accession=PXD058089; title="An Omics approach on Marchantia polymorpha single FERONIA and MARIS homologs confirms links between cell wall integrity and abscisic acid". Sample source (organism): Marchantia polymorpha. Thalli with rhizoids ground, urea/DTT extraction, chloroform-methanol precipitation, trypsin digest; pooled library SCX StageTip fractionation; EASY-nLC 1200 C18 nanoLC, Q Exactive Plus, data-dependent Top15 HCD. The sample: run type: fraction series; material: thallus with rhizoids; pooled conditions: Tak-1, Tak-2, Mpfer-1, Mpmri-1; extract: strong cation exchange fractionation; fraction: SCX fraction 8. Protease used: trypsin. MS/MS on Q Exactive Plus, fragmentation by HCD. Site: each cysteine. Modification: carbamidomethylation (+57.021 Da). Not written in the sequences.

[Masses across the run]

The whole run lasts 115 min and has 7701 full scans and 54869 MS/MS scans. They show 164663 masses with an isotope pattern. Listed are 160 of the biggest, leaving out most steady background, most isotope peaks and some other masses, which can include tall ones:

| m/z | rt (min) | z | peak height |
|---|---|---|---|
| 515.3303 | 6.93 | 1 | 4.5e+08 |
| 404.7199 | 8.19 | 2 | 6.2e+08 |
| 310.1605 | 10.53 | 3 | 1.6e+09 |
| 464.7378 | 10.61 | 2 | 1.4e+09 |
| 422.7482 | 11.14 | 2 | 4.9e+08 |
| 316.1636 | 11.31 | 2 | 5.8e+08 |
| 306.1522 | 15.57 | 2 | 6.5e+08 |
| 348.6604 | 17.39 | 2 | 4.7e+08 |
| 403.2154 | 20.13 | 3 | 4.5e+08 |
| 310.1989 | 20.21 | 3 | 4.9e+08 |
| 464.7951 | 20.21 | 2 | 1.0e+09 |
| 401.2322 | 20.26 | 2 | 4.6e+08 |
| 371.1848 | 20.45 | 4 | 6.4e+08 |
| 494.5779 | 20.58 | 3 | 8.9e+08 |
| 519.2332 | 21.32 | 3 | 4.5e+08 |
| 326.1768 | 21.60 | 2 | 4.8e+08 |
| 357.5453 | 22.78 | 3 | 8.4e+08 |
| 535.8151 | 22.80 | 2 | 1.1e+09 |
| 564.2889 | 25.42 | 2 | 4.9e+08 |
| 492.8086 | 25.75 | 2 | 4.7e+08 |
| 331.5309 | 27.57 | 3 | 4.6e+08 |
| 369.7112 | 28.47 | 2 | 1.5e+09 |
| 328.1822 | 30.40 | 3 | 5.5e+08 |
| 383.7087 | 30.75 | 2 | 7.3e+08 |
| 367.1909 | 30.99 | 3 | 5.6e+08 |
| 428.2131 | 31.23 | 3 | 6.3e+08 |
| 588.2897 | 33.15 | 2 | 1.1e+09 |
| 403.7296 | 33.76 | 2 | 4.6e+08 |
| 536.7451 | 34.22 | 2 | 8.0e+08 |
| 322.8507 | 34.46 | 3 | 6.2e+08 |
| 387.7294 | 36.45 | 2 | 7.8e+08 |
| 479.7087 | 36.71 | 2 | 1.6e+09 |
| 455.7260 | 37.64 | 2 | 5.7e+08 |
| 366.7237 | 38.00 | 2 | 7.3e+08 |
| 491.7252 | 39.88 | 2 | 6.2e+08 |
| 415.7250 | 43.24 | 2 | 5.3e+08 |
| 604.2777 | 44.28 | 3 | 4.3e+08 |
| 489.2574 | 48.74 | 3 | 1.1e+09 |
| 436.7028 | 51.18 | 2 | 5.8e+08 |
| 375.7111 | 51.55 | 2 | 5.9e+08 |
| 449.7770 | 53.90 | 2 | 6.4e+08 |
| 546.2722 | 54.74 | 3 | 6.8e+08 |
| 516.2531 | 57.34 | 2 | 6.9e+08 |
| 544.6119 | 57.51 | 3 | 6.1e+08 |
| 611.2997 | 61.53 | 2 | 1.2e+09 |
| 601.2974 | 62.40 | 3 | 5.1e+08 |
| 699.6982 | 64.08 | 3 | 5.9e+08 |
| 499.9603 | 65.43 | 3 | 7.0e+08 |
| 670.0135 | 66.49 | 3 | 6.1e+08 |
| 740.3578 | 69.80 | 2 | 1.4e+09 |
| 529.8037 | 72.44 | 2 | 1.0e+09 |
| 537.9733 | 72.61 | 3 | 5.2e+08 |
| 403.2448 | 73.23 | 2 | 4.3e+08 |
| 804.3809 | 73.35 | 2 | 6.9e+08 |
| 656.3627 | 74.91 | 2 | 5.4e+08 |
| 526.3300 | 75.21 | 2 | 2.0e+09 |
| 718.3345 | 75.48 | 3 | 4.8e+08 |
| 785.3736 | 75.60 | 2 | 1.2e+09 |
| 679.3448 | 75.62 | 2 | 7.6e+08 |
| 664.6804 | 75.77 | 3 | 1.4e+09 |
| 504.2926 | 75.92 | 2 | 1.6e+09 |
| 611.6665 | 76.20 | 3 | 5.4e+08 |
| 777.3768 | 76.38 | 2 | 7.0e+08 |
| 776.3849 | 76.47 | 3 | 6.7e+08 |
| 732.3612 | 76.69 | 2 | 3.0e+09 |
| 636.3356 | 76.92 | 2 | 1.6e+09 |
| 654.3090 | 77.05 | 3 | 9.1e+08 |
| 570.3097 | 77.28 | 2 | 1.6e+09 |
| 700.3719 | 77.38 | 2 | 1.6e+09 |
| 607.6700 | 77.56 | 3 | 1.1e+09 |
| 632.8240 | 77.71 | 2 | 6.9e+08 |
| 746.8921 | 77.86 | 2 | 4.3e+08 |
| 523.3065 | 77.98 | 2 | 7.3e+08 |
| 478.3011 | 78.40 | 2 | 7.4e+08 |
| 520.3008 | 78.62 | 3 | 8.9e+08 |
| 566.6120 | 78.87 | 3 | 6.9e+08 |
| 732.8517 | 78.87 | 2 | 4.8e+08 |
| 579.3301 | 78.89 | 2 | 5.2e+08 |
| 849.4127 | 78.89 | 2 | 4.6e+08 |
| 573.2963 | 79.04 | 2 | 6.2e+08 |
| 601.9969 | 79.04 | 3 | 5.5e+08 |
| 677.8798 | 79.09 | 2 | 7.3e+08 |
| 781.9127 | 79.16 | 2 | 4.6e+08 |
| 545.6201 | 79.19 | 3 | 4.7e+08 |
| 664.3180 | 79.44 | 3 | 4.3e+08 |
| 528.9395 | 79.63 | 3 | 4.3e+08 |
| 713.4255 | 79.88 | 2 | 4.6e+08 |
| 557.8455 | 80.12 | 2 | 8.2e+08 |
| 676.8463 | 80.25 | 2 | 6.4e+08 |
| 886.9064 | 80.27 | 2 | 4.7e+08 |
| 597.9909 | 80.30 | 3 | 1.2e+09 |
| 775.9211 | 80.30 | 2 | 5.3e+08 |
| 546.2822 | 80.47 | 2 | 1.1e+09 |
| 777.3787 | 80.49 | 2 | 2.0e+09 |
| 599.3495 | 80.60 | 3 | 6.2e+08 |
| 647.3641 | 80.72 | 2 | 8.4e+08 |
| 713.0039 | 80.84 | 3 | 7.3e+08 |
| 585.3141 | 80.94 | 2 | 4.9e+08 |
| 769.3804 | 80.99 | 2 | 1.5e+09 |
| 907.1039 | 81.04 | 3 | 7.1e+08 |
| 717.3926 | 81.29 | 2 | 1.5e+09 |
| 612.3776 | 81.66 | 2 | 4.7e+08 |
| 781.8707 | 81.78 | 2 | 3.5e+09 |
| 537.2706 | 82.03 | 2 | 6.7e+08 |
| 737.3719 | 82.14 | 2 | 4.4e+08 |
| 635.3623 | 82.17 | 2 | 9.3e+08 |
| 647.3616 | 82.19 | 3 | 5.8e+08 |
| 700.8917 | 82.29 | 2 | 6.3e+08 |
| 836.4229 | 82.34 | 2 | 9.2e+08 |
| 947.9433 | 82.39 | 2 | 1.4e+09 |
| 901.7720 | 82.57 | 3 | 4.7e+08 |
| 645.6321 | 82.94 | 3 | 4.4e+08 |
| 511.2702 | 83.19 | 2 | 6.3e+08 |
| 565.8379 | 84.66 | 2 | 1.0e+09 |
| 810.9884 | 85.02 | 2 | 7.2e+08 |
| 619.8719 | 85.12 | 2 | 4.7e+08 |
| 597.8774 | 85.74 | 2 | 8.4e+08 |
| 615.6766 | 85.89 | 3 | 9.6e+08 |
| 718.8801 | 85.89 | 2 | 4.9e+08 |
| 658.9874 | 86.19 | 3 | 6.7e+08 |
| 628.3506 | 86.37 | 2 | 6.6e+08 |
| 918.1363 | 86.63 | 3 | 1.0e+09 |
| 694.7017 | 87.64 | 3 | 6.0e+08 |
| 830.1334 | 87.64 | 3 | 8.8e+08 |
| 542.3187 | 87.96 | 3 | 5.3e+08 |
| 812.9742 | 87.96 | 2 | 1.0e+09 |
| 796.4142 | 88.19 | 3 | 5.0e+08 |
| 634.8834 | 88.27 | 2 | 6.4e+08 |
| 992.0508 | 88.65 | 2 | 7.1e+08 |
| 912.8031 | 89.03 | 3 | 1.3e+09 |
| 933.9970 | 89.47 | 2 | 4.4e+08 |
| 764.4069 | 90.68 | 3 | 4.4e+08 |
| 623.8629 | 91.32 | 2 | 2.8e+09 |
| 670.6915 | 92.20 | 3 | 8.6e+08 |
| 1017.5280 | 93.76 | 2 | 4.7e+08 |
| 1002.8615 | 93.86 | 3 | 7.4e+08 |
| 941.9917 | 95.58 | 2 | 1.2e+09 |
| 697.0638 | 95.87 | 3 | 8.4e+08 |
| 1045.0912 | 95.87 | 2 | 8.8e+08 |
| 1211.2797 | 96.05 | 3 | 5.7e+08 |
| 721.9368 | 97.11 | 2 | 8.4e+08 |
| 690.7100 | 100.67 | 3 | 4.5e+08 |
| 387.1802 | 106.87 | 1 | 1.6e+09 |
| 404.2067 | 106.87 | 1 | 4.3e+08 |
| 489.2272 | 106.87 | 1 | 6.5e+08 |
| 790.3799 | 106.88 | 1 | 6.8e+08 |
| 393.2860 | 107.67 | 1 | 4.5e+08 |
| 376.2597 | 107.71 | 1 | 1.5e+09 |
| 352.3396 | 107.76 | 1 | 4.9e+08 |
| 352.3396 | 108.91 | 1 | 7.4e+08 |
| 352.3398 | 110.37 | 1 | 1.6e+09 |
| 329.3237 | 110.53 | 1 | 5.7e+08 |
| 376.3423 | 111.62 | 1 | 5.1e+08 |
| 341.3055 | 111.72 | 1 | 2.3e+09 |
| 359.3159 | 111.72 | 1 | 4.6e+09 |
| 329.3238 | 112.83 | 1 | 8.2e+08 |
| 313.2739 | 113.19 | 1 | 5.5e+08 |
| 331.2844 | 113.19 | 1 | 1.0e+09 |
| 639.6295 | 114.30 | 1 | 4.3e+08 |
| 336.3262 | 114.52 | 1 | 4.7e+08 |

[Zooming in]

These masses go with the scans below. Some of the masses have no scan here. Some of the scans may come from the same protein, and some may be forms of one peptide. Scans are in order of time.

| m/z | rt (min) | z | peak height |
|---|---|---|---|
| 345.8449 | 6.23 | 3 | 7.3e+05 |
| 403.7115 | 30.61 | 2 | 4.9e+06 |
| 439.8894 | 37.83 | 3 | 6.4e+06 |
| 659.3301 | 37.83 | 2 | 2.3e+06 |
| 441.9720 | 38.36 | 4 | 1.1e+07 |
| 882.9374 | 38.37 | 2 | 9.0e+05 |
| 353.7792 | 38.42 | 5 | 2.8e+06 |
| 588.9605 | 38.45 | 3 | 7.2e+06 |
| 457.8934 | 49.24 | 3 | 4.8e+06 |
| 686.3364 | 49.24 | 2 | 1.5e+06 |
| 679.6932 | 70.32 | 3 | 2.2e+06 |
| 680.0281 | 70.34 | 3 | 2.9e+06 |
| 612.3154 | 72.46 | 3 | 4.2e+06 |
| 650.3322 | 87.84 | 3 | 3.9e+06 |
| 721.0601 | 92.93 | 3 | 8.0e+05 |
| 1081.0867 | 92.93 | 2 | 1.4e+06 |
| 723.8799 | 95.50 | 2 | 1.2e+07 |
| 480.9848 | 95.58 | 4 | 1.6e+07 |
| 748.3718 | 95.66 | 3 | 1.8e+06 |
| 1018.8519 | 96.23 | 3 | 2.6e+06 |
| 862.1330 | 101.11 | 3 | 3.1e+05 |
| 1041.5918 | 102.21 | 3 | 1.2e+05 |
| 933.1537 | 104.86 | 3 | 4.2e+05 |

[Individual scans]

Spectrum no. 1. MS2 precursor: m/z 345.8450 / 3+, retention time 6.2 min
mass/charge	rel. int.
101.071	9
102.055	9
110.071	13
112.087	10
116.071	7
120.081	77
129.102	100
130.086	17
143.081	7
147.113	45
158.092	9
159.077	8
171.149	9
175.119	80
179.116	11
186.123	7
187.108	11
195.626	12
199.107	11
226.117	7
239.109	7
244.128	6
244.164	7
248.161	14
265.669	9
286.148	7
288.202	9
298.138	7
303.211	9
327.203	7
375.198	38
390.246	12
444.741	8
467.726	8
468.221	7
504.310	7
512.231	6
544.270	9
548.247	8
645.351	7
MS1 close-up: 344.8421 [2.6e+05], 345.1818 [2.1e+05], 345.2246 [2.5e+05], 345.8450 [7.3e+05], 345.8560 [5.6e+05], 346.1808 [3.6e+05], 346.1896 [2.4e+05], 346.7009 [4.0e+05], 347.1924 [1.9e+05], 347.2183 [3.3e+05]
Assignment: KNSM[+15.9949]AIAER (prob. 0.50); or something else (prob. 0.50)
Peak annotations:
y1+ 175.119
y3+ 375.198
Imm-R-NH3 112.087
y1-NH3+ 158.092
Imm-E 102.055
b5+ 548.247
b2-NH3+ 226.117
b4++ 239.109
y2-H2O+ 286.148

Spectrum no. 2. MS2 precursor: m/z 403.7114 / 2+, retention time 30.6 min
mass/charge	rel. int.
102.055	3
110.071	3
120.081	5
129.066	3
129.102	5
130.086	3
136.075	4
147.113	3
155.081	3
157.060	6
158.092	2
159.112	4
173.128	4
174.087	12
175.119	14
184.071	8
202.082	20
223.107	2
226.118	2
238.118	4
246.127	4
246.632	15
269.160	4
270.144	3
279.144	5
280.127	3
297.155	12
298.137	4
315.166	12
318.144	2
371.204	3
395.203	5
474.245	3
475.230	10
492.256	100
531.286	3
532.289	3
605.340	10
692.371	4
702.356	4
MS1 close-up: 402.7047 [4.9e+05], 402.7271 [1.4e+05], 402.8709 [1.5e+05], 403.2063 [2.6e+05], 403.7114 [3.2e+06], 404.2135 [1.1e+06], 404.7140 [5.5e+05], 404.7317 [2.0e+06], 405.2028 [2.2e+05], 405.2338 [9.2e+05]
Assignment: NSIPGYR (prob. 0.99)
Peak annotations:
y4+ 492.256
b2+ 202.082
y4++ 246.632
y1+ 175.119
a2+ 174.087
b3-H2O+ 297.155
b3+ 315.166
y5+ 605.340
y4-NH3+ 475.230
b2-H2O+ 184.071
y3+ 395.203
Imm-Y 136.075
y6+ 692.371
b3-NH3+ 298.137
y4-NH3++ 238.118
y4-H2O+ 474.245
PG internal 155.081
PGY internal 318.144
y1-NH3+ 158.092

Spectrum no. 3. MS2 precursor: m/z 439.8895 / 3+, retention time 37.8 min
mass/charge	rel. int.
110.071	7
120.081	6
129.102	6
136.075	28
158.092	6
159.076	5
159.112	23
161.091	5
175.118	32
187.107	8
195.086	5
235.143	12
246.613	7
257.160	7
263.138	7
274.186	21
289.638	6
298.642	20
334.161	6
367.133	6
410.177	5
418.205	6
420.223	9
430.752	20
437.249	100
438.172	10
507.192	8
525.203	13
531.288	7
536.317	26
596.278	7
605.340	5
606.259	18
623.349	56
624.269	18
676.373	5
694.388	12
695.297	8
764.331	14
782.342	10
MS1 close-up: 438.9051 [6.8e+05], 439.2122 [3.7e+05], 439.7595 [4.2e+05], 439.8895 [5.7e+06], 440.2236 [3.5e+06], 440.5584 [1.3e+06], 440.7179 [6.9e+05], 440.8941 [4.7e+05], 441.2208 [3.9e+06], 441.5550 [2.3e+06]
Assignment: GDGHASVASVYVR (prob. 0.99)
Peak annotations:
y3+ 437.249
y5+ 623.349
y1+ 175.118
Imm-Y 136.075
y4+ 536.317
SV-CO internal 159.112
y2+ 274.186
b7+ 624.269
b7-H2O+ 606.259
b9-H2O+ 764.331
b6+ 525.203
y6+ 694.388
VY-CO internal 235.143
b5+ 438.172
b9+ 782.342
y3-NH3+ 420.223
b6-H2O+ 507.192
SV internal 187.107
y2-NH3+ 257.160
a7+ 596.278
Imm-H 110.071
VY internal 263.138
y1-NH3+ 158.092
b4+ 367.133
AS internal 159.076
y6-H2O+ 676.373
a5+ 410.177
y5-H2O+ 605.340
GH internal 195.086

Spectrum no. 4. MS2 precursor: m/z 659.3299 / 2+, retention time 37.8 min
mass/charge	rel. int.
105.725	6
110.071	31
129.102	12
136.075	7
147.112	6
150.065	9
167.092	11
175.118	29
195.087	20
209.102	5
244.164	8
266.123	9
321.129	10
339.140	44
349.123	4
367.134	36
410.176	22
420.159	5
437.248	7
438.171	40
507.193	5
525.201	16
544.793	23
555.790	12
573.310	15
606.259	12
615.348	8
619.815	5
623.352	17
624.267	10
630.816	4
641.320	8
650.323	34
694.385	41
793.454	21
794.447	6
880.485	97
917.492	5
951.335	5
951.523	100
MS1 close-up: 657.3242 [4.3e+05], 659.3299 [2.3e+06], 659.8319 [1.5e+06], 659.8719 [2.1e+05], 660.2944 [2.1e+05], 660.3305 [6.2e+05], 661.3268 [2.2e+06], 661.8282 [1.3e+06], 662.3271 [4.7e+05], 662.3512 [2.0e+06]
Same neutral mass as scan 3, in a different charge state and at about the same time. The peaks in common include that scan's b4+, b5+, b6+, b7+, y1+, y3+, y5+ and y6+.
Assignment: GDGHASVASVYVR (prob. 0.99)
Peak annotations:
y9+ 951.523
y8+ 880.485
a4+ 339.140
y6+ 694.385
b5+ 438.171
b4+ 367.134
p-H2O++ 650.323
Imm-H 110.071
y1+ 175.118
y10++ 544.793
a5+ 410.176
y7+ 793.454
GH internal 195.087
y5+ 623.352
b6+ 525.201
y11++ 573.310
b7-H2O+ 606.259
GH-CO internal 167.092
b7+ 624.267
GHA internal 266.123
y3+ 437.248
Imm-Y 136.075
b5-H2O+ 420.159
b6-H2O+ 507.193
HA internal 209.102
y12++ 630.816
b4-H2O+ 349.123

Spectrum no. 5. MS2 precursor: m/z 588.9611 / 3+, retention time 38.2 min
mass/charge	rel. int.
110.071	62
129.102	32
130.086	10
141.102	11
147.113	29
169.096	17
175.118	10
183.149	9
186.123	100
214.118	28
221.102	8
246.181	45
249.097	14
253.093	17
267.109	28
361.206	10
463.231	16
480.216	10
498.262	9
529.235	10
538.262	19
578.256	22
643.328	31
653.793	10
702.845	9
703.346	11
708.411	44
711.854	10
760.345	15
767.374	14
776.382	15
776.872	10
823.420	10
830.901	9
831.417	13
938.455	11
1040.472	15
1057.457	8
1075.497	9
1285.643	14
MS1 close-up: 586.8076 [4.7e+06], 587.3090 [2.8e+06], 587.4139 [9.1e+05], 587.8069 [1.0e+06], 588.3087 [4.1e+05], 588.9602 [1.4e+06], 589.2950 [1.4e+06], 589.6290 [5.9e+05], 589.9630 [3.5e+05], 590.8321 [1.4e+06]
Assignment: NVEHPIHDDPLHDVK (prob. 0.99)
Peak annotations:
a2+ 186.123
Imm-H 110.071
y2+ 246.181
y6+ 708.411
y1-H2O+ 129.102
y11++ 643.328
y1+ 147.113
b2+ 214.118
EH internal 267.109
PIHDD internal 578.256
y9++ 538.262
HD internal 253.093
VEHP internal 463.231
b13++ 760.345
y13++ 776.382
EH-H2O internal 249.097
y11+ 1285.643
y13-H2O++ 767.374
y12-NH3++ 703.346
y8+ 938.455
y12++ 711.854
y3+ 361.206
b4+ 480.216
b9++ 529.235
y1-NH3+ 130.086
y7+ 823.420
b12++ 702.845
y4+ 498.262
y9+ 1075.497
b9+ 1057.457

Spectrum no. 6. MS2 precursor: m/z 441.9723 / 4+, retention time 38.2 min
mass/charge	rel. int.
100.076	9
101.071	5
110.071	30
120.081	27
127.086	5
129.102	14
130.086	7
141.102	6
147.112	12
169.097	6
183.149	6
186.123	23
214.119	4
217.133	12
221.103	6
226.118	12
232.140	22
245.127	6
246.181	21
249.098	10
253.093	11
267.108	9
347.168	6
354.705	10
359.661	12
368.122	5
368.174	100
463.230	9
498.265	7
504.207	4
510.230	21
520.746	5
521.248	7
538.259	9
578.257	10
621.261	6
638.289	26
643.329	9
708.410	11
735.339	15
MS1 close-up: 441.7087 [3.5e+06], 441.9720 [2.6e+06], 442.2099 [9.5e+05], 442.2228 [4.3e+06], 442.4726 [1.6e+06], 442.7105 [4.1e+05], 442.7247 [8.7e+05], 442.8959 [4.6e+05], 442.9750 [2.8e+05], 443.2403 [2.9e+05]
Same neutral mass as scan 5, at another charge and at about the same time. Shared peaks include that scan's b2+, y1+, y2+, y4+, y9++ and y11++.
Assignment: NVEHPIHDDPLHDVK (prob. 0.99)
Peak annotations:
Imm-H 110.071
a2+ 186.123
y2+ 246.181
y1-H2O+ 129.102
y1+ 147.112
y6++ 354.705
PIHDD internal 578.257
y11++ 643.329
VEHP internal 463.230
y9++ 538.259
y4+ 498.265
y1-NH3+ 130.086
HDD internal 368.122
b2+ 214.119
Apparently also in the isolation window: FPQYDGR, charge 2, m/z 441.71; its peaks: y2+ 232.140, b2+ 245.127, y3+ 347.168, y4+ 510.230, y5+ 638.289, y6+ 735.339

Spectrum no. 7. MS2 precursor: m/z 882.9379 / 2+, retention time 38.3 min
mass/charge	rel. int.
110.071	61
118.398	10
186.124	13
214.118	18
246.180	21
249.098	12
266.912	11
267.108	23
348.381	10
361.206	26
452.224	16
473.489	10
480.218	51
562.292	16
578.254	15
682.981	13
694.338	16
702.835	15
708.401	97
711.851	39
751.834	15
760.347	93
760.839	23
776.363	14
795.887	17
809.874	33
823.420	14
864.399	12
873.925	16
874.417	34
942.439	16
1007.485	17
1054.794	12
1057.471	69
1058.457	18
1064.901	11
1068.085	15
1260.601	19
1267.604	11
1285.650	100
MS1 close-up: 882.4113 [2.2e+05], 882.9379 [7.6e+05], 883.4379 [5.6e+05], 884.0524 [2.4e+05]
Same neutral mass as scan 5, at another charge and at about the same time. The peaks in common include that scan's b12++, b13++, y2+, y3+, y6+, y7+, y11+ and y12++.
Assignment: NVEHPIHDDPLHDVK (prob. 0.99)
Peak annotations:
y11+ 1285.650
y6+ 708.401
b13++ 760.347
b9+ 1057.471
Imm-H 110.071
b4+ 480.218
y12++ 711.851
p-NH3++ 874.417
b14++ 809.874
y3+ 361.206
EH internal 267.108
y2+ 246.180
b2+ 214.118
a4+ 452.224
b8+ 942.439
PLHDV internal 562.292
p-H2O++ 873.925
PIHDD internal 578.254
b13-NH3++ 751.834
b12++ 702.835
y7+ 823.420
a2+ 186.124
EH-H2O internal 249.098
b11+ 1267.604

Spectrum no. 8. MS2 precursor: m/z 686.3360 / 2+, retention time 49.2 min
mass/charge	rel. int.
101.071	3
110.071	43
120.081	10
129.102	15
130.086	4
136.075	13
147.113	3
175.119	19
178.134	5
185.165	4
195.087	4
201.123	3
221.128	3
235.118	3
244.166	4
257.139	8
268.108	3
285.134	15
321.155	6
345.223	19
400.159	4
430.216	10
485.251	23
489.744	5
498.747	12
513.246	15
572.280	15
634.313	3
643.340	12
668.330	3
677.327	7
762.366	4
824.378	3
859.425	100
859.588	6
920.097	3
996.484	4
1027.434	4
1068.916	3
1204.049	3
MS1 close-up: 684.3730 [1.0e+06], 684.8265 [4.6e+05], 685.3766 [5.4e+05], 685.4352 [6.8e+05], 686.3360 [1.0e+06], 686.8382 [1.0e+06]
Assignment: LDFHPQSSDGIR (prob. 0.99)
Peak annotations:
y8+ 859.425
Imm-H 110.071
a4+ 485.251
y3+ 345.223
y1+ 175.119
y10++ 572.280
b4+ 513.246
FH internal 285.134
y9++ 498.747
Imm-F 120.081
y8++ 430.216
FH-CO internal 257.139
p-H2O++ 677.327
y9-H2O++ 489.744
b9+ 1027.434
y7+ 762.366
y9+ 996.484
DFH internal 400.159
Imm-Q 101.071
y6+ 634.313
a2+ 201.123
HP internal 235.118

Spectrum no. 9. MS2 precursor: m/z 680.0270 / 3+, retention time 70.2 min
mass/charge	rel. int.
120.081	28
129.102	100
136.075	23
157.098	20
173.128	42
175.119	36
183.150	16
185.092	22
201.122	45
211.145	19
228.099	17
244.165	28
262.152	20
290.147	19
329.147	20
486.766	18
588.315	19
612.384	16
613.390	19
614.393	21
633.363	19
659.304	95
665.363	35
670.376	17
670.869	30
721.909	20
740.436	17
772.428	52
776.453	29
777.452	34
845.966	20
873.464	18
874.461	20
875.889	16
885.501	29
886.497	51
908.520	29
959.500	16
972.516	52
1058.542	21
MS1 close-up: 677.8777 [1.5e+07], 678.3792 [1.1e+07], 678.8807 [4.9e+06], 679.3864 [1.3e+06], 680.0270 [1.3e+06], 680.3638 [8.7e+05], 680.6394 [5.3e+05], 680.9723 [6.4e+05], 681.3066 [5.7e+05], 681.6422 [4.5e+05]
Assignment: GSTTFTLTGAKPIINSGM[+15.9949]PK selected as M+1 (prob. 0.85); or something else (prob. 0.15)
Peak annotations:
y1-H2O+ 129.102
y15++ 772.428
y9+ 972.516
y13++ 665.363
y9-CH4SO+ 908.520
Imm-F 120.081
y2+ 244.165
b4-H2O+ 329.147
y16++ 845.966
y14++ 721.909
y13-CH4SO++ 633.363
y9++ 486.766
b3-H2O+ 228.099

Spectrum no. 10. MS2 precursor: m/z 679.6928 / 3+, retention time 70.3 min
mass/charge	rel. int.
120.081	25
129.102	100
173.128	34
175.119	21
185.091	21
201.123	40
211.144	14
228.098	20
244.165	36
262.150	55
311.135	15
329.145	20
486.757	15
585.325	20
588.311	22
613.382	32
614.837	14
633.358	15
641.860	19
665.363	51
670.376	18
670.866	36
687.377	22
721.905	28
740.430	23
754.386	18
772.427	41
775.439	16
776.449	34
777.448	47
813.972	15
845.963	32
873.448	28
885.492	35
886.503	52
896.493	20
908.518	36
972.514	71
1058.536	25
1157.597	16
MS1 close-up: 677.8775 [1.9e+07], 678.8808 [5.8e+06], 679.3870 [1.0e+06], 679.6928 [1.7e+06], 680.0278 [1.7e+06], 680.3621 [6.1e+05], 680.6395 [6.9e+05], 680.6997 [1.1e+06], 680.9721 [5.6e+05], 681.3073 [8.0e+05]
Assignment: GSTTFTLTGAKPIINSGM[+15.9949]PK (prob. 0.90)
Peak annotations:
y1-H2O+ 129.102
y9+ 972.514
y13++ 665.363
y15++ 772.427
y9-CH4SO+ 908.518
y2+ 244.165
y16++ 845.963
y14++ 721.905
Imm-F 120.081
y15-CH4SO++ 740.430
b3-H2O+ 228.098
b4-H2O+ 329.145
y17++ 896.493
y9++ 486.757
y12++ 614.837

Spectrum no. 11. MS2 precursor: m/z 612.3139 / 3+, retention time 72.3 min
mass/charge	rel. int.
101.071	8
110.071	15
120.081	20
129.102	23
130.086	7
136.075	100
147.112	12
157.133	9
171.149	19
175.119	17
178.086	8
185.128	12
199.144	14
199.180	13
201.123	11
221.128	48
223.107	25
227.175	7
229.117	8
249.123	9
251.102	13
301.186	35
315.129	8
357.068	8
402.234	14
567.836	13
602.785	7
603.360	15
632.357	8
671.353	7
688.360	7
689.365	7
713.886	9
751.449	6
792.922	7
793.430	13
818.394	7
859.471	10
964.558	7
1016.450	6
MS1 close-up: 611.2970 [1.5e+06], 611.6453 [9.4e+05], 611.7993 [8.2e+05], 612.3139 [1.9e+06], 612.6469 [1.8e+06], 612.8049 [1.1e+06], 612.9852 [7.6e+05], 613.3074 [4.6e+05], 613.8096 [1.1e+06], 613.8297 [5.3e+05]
Assignment: YSGTYEGLNVHIVTPGK (prob. 0.99)
Peak annotations:
Imm-Y 136.075
y3+ 301.186
a2+ 223.107
y1-H2O+ 129.102
Imm-H 110.071
y4+ 402.234
y11++ 567.836
y15++ isotope 793.430
b2+ 251.102
y1+ 147.112
VT internal 201.123
y13++ 713.886
y12++ 632.357
y1-NH3+ 130.086
y15++ 792.922
y9+ 964.558
y7+ 751.449

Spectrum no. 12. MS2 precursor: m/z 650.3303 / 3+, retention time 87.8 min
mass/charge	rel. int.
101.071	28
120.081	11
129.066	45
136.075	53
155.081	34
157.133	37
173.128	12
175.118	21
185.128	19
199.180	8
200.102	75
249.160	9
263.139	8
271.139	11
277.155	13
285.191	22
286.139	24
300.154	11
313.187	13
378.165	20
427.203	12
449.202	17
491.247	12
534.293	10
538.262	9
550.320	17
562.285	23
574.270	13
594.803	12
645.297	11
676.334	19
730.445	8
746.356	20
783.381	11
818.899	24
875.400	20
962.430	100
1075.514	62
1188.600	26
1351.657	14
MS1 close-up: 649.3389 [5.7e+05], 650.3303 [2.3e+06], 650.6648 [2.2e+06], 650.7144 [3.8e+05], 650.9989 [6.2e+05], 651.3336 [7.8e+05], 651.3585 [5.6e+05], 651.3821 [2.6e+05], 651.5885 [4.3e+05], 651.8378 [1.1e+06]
Assignment: GAAIADVYLISETAFHDR (prob. 0.99)
Peak annotations:
y8+ 962.430
b3+ 200.102
y9+ 1075.514
Imm-Y 136.075
b2+ 129.066
AI-CO internal 157.133
a2+ 101.071
y10+ 1188.600
ADV internal 286.139
y14++ 818.899
a4+ 285.191
y1+ 175.118
y7+ 875.400
y6+ 746.356
DVY internal 378.165
y11++ 676.334
AI internal 185.128
ADVY internal 449.202
y11+ 1351.657
b4+ 313.187
YL internal 277.155
y4+ 574.270
DVYL internal 491.247
y10++ 594.803
y3+ 427.203
IAD internal 300.154
Imm-F 120.081
y13++ 783.381
YL-CO internal 249.160
y9++ 538.262
VY internal 263.139

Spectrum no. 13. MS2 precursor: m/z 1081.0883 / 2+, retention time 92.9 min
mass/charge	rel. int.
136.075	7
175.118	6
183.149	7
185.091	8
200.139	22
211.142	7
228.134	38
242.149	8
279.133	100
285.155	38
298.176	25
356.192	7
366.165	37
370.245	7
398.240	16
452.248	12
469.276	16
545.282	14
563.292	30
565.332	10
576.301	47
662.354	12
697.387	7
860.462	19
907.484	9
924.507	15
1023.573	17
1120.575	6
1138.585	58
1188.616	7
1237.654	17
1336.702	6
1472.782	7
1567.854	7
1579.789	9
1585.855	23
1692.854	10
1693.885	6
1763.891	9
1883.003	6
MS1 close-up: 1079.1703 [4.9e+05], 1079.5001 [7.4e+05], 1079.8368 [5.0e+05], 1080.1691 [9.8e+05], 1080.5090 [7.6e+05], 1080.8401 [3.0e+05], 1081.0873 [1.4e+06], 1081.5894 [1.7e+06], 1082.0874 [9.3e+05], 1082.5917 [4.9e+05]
Assignment: NIGIALDQVVPGHGTIPLSPY (prob. 0.99)
Peak annotations:
y2+ 279.133
y11+ 1138.585
y5+ 576.301
b2+ 228.134
b3+ 285.155
y3+ 366.165
PGHGTI internal 563.292
PLS internal 298.176
b16+ 1585.855
a2+ 200.139
y12+ 1237.654
b10+ 1023.573
b4+ 398.240
b5+ 469.276
b9+ 924.507
b5-NH3+ 452.248
b6-NH3+ 565.332
b9-NH3+ 907.484
GIA internal 242.149
SP internal 185.091
b7+ 697.387
IP internal 211.142
b15+ 1472.782
Imm-Y 136.075
a4+ 370.245
b16-H2O+ 1567.854
IP-CO internal 183.149
y11-H2O+ 1120.575

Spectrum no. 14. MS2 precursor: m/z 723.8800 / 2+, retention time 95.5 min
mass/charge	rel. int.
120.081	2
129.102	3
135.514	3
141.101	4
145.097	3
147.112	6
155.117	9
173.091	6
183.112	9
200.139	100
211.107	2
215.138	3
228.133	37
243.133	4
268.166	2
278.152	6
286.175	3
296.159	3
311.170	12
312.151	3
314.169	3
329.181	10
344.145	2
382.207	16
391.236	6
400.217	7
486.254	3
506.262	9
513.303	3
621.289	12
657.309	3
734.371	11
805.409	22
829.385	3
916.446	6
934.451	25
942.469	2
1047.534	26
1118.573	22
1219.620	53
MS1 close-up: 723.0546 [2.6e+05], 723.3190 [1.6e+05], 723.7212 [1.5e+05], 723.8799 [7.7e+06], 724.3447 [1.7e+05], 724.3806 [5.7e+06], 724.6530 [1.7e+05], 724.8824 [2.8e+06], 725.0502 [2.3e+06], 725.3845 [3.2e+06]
Assignment: NITALEALDDLMK (prob. 0.99)
Peak annotations:
a2+ 200.139
y11+ 1219.620
b2+ 228.133
y9+ 1047.534
y8+ 934.451
y7+ 805.409
y10+ 1118.573
b4-H2O+ 382.207
b3-H2O+ 311.170
y5+ 621.289
y6+ 734.371
b3+ 329.181
y4+ 506.262
b4+ 400.217
TA internal 173.091
y3+ 391.236
y1+ 147.112
y2+ 278.152
y8-H2O+ 916.446
LE internal 243.133
ITA internal 286.175
TA-CO internal 145.097
b5+ 513.303
ALE-H2O internal 296.159
b3-NH3+ 312.151
y1-H2O+ 129.102
IT internal 215.138
ALE internal 314.169
b2-NH3+ 211.107
LDD internal 344.145
ITA-H2O internal 268.166

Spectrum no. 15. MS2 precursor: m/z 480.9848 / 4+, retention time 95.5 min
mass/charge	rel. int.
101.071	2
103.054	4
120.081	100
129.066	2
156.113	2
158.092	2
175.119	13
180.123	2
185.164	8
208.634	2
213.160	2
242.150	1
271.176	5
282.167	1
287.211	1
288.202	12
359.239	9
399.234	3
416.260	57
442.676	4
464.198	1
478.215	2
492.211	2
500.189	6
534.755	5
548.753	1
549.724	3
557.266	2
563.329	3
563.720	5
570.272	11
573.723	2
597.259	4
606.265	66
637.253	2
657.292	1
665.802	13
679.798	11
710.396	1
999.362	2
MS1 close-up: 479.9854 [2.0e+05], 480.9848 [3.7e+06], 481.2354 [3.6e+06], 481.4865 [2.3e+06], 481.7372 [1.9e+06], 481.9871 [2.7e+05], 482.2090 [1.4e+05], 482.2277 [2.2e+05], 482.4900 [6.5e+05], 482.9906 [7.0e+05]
Assignment: unknown

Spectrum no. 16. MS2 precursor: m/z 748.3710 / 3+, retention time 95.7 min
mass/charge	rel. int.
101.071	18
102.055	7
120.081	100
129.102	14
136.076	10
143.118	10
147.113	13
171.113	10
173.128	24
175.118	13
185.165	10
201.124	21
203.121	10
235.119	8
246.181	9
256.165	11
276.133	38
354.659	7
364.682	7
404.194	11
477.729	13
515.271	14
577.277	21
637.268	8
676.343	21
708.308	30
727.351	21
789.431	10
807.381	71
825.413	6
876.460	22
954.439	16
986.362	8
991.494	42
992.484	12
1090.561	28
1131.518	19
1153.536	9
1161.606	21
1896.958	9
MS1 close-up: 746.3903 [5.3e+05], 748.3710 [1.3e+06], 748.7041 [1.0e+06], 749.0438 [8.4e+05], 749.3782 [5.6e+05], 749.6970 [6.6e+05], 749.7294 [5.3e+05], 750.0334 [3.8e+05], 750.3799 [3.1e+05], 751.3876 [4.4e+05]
Assignment: HPEAMAAVFQAVDSISDEVVK (prob. 0.99)
Peak annotations:
Imm-F 120.081
b8+ 807.381
y9+ 991.494
FQ internal 276.133
b7+ 708.308
y10+ 1090.561
y3++ 173.128
y8+ 876.460
SI internal 201.124
y11+ 1161.606
y6+ 676.343
b11++ 577.277
Imm-Q 101.071
b9+ 954.439
y1-H2O+ 129.102
b9++ 477.729
y1+ 147.113
b8++ 404.194
AV-CO internal 143.118
y7+ 789.431
AV internal 171.113
b11+ 1153.536
y2+ 246.181
b6+ 637.268
b2+ 235.119
b7++ 354.659
Imm-E 102.055

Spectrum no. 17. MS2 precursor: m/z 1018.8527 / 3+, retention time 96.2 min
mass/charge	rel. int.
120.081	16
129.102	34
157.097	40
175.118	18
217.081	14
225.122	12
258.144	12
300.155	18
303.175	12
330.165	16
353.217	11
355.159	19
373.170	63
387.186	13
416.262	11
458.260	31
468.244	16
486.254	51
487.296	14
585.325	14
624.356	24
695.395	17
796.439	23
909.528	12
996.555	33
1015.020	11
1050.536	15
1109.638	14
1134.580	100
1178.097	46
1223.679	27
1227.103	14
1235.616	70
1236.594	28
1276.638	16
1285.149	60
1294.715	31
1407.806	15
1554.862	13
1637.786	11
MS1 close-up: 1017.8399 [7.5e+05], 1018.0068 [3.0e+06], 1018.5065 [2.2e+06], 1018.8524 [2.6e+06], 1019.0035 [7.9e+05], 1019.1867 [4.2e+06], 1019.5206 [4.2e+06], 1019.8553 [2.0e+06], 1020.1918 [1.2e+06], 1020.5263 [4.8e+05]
Assignment: GVTDIVDSPAATDEEFLANLSLTAHAIQR (prob. 0.99)
Peak annotations:
y21++ 1134.580
y23++ 1235.616
b4+ 373.170
y24++ 1285.149
b5+ 486.254
y22++ 1178.097
b2+ 157.097
a2+ 129.102
y9+ 996.555
a5+ 458.260
y12+ 1294.715
y11+ 1223.679
y5+ 624.356
y7+ 796.439
b4-H2O+ 355.159
y1+ 175.118
y6+ 695.395
b5-H2O+ 468.244
y24-NH3++ 1276.638
Imm-F 120.081
TDI internal 330.165
y13+ 1407.806
y19++ 1050.536
y10+ 1109.638
b6+ 585.325
TD internal 217.081
y4+ 487.296
y23-NH3++ 1227.103
y14+ 1554.862
y2+ 303.175
b3+ 258.144
y8+ 909.528
y18++ 1015.020
y3+ 416.262

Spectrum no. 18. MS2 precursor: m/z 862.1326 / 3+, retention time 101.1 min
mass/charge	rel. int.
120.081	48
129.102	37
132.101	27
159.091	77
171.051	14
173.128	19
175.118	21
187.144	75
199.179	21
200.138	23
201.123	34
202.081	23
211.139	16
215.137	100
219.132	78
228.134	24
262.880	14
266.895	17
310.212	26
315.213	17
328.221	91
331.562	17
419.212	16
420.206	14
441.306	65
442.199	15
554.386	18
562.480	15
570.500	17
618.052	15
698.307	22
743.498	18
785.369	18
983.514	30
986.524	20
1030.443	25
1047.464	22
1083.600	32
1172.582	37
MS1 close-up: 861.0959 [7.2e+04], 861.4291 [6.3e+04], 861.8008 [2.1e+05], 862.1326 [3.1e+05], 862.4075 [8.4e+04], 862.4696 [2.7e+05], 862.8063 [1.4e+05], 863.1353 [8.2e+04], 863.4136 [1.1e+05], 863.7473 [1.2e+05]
Assignment: TIILLNQATDIINLWQQNASNSL selected as M+1 (prob. 0.90)
Peak annotations:
b2+ 215.137
b3+ 328.221
y2+ 219.132
Imm-W 159.091
a2+ 187.144
b4+ 441.306
y2-H2O+ 201.123
b10+ 1083.600
y1+ 132.101
b3-H2O+ 310.212
y9-NH3+ 1030.443
LN internal 228.134
LN-CO internal 200.138
SN internal 202.081
y9+ 1047.464
b5+ 554.386
QQNA internal 442.199
y4+ 420.206

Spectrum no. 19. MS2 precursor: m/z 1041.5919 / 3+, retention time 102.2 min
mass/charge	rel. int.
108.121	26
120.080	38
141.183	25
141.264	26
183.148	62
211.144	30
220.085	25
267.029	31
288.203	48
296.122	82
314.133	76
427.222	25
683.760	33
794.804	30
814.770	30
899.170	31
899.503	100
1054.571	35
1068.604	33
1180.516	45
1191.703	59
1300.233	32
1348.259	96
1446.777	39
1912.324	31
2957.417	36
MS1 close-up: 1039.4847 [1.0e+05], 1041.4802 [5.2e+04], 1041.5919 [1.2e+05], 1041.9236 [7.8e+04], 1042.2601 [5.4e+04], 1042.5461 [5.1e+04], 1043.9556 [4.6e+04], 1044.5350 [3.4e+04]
Assignment: ESPLPDTPISTVLLVIALHAEAAPLVADLR selected as M+1 (prob. 0.60); or something else (prob. 0.40)
Peak annotations:
y26++ 1348.259
b3-H2O+ 296.122
b3+ 314.133
y23++ 1191.703
y2+ 288.203
y14+ 1446.777
y10+ 1054.571
b4+ 427.222

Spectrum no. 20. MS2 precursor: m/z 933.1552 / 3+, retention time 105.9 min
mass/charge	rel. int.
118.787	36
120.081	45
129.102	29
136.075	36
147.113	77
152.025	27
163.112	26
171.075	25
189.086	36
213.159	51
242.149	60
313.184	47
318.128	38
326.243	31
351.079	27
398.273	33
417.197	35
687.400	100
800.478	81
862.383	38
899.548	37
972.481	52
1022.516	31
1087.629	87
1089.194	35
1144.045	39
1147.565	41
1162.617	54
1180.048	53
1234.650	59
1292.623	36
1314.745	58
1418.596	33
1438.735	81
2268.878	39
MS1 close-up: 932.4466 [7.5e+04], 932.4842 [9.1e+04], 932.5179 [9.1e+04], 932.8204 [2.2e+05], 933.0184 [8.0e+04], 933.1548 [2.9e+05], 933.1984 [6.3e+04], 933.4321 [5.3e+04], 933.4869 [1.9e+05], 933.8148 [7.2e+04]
Assignment: no confident match

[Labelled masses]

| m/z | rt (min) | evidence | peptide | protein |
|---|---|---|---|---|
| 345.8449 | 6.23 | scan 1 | KNSM[+15.9949]AIAER (uncertain) | Terpene synthase (A0A176VUK1), if the peptide is right |
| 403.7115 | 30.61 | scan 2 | NSIPGYR | Nucleoside phosphorylase domain-containing protein (A0A2R6XAS6) |
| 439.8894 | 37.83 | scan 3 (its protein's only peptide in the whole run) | GDGHASVASVYVR | MalT-like TPR region domain-containing protein (A0A2R6WUZ1) (rests on one peptide) |
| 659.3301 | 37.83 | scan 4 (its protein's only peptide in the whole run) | GDGHASVASVYVR | MalT-like TPR region domain-containing protein (A0A2R6WUZ1) (rests on one peptide) |
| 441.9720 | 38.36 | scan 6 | NVEHPIHDDPLHDVK | Uncharacterized protein (A0A176VSN3) |
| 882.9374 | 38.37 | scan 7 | NVEHPIHDDPLHDVK | Uncharacterized protein (A0A176VSN3) |
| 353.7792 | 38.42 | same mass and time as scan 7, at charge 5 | NVEHPIHDDPLHDVK | Uncharacterized protein (A0A176VSN3) |
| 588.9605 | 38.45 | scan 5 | NVEHPIHDDPLHDVK | Uncharacterized protein (A0A176VSN3) |
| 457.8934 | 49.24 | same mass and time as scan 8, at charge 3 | LDFHPQSSDGIR | Mevalonate kinase (A0A176WDZ6) |
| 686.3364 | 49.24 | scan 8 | LDFHPQSSDGIR | Mevalonate kinase (A0A176WDZ6) |
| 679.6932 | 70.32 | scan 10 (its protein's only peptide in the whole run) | GSTTFTLTGAKPIINSGM[+15.9949]PK | Mutanase (A0AAF6B516) (rests on one peptide) |
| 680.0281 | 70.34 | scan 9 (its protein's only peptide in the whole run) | GSTTFTLTGAKPIINSGM[+15.9949]PK selected as M+1 | Mutanase (A0AAF6B516) (rests on one peptide) |
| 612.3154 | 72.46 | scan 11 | YSGTYEGLNVHIVTPGK | Nucleoside phosphorylase domain-containing protein (A0A2R6XAS6) |
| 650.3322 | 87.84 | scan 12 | GAAIADVYLISETAFHDR | Nucleoside phosphorylase domain-containing protein (A0A2R6XAS6) |
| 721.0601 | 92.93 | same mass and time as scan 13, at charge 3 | NIGIALDQVVPGHGTIPLSPY | 30S ribosomal protein 3, chloroplastic (A0A176VRD9) |
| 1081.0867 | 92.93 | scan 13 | NIGIALDQVVPGHGTIPLSPY | 30S ribosomal protein 3, chloroplastic (A0A176VRD9) |
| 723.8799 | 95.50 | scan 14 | NITALEALDDLMK | Terpene synthase (A0A176VUK1) |
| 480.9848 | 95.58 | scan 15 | not assigned | - |
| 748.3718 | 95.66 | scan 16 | HPEAMAAVFQAVDSISDEVVK | Mevalonate kinase (A0A176WDZ6) |
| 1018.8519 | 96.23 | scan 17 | GVTDIVDSPAATDEEFLANLSLTAHAIQR | Nucleoside phosphorylase domain-containing protein (A0A2R6XAS6) |
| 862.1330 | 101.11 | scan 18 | TIILLNQATDIINLWQQNASNSL selected as M+1 | 30S ribosomal protein 3, chloroplastic (A0A176VRD9) |
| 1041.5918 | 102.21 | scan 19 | ESPLPDTPISTVLLVIALHAEAAPLVADLR selected as M+1 (uncertain) | Nucleoside phosphorylase domain-containing protein (A0A2R6XAS6), if the peptide is right |
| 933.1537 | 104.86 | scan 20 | not assigned | - |

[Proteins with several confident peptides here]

- Scans 2, 11, 12 and 17: 4 peptides of Nucleoside phosphorylase domain-containing protein (MARPO_0026s0093, A0A2R6XAS6). These scans cover residues 55-71, 114-131, 133-139 and 212-240 of its 258 residues. Scan 19 may belong here too.
- Scans 8 and 16: 2 peptides of Mevalonate kinase (AXG93_725s1090, A0A176WDZ6). These scans cover residues 285-296 and 380-400 of its 561 residues.
- Scans 13 and 18: 2 peptides of 30S ribosomal protein 3, chloroplastic (AXG93_731s1180, A0A176VRD9). These scans cover residues 117-137 and 164-186 of its 186 residues.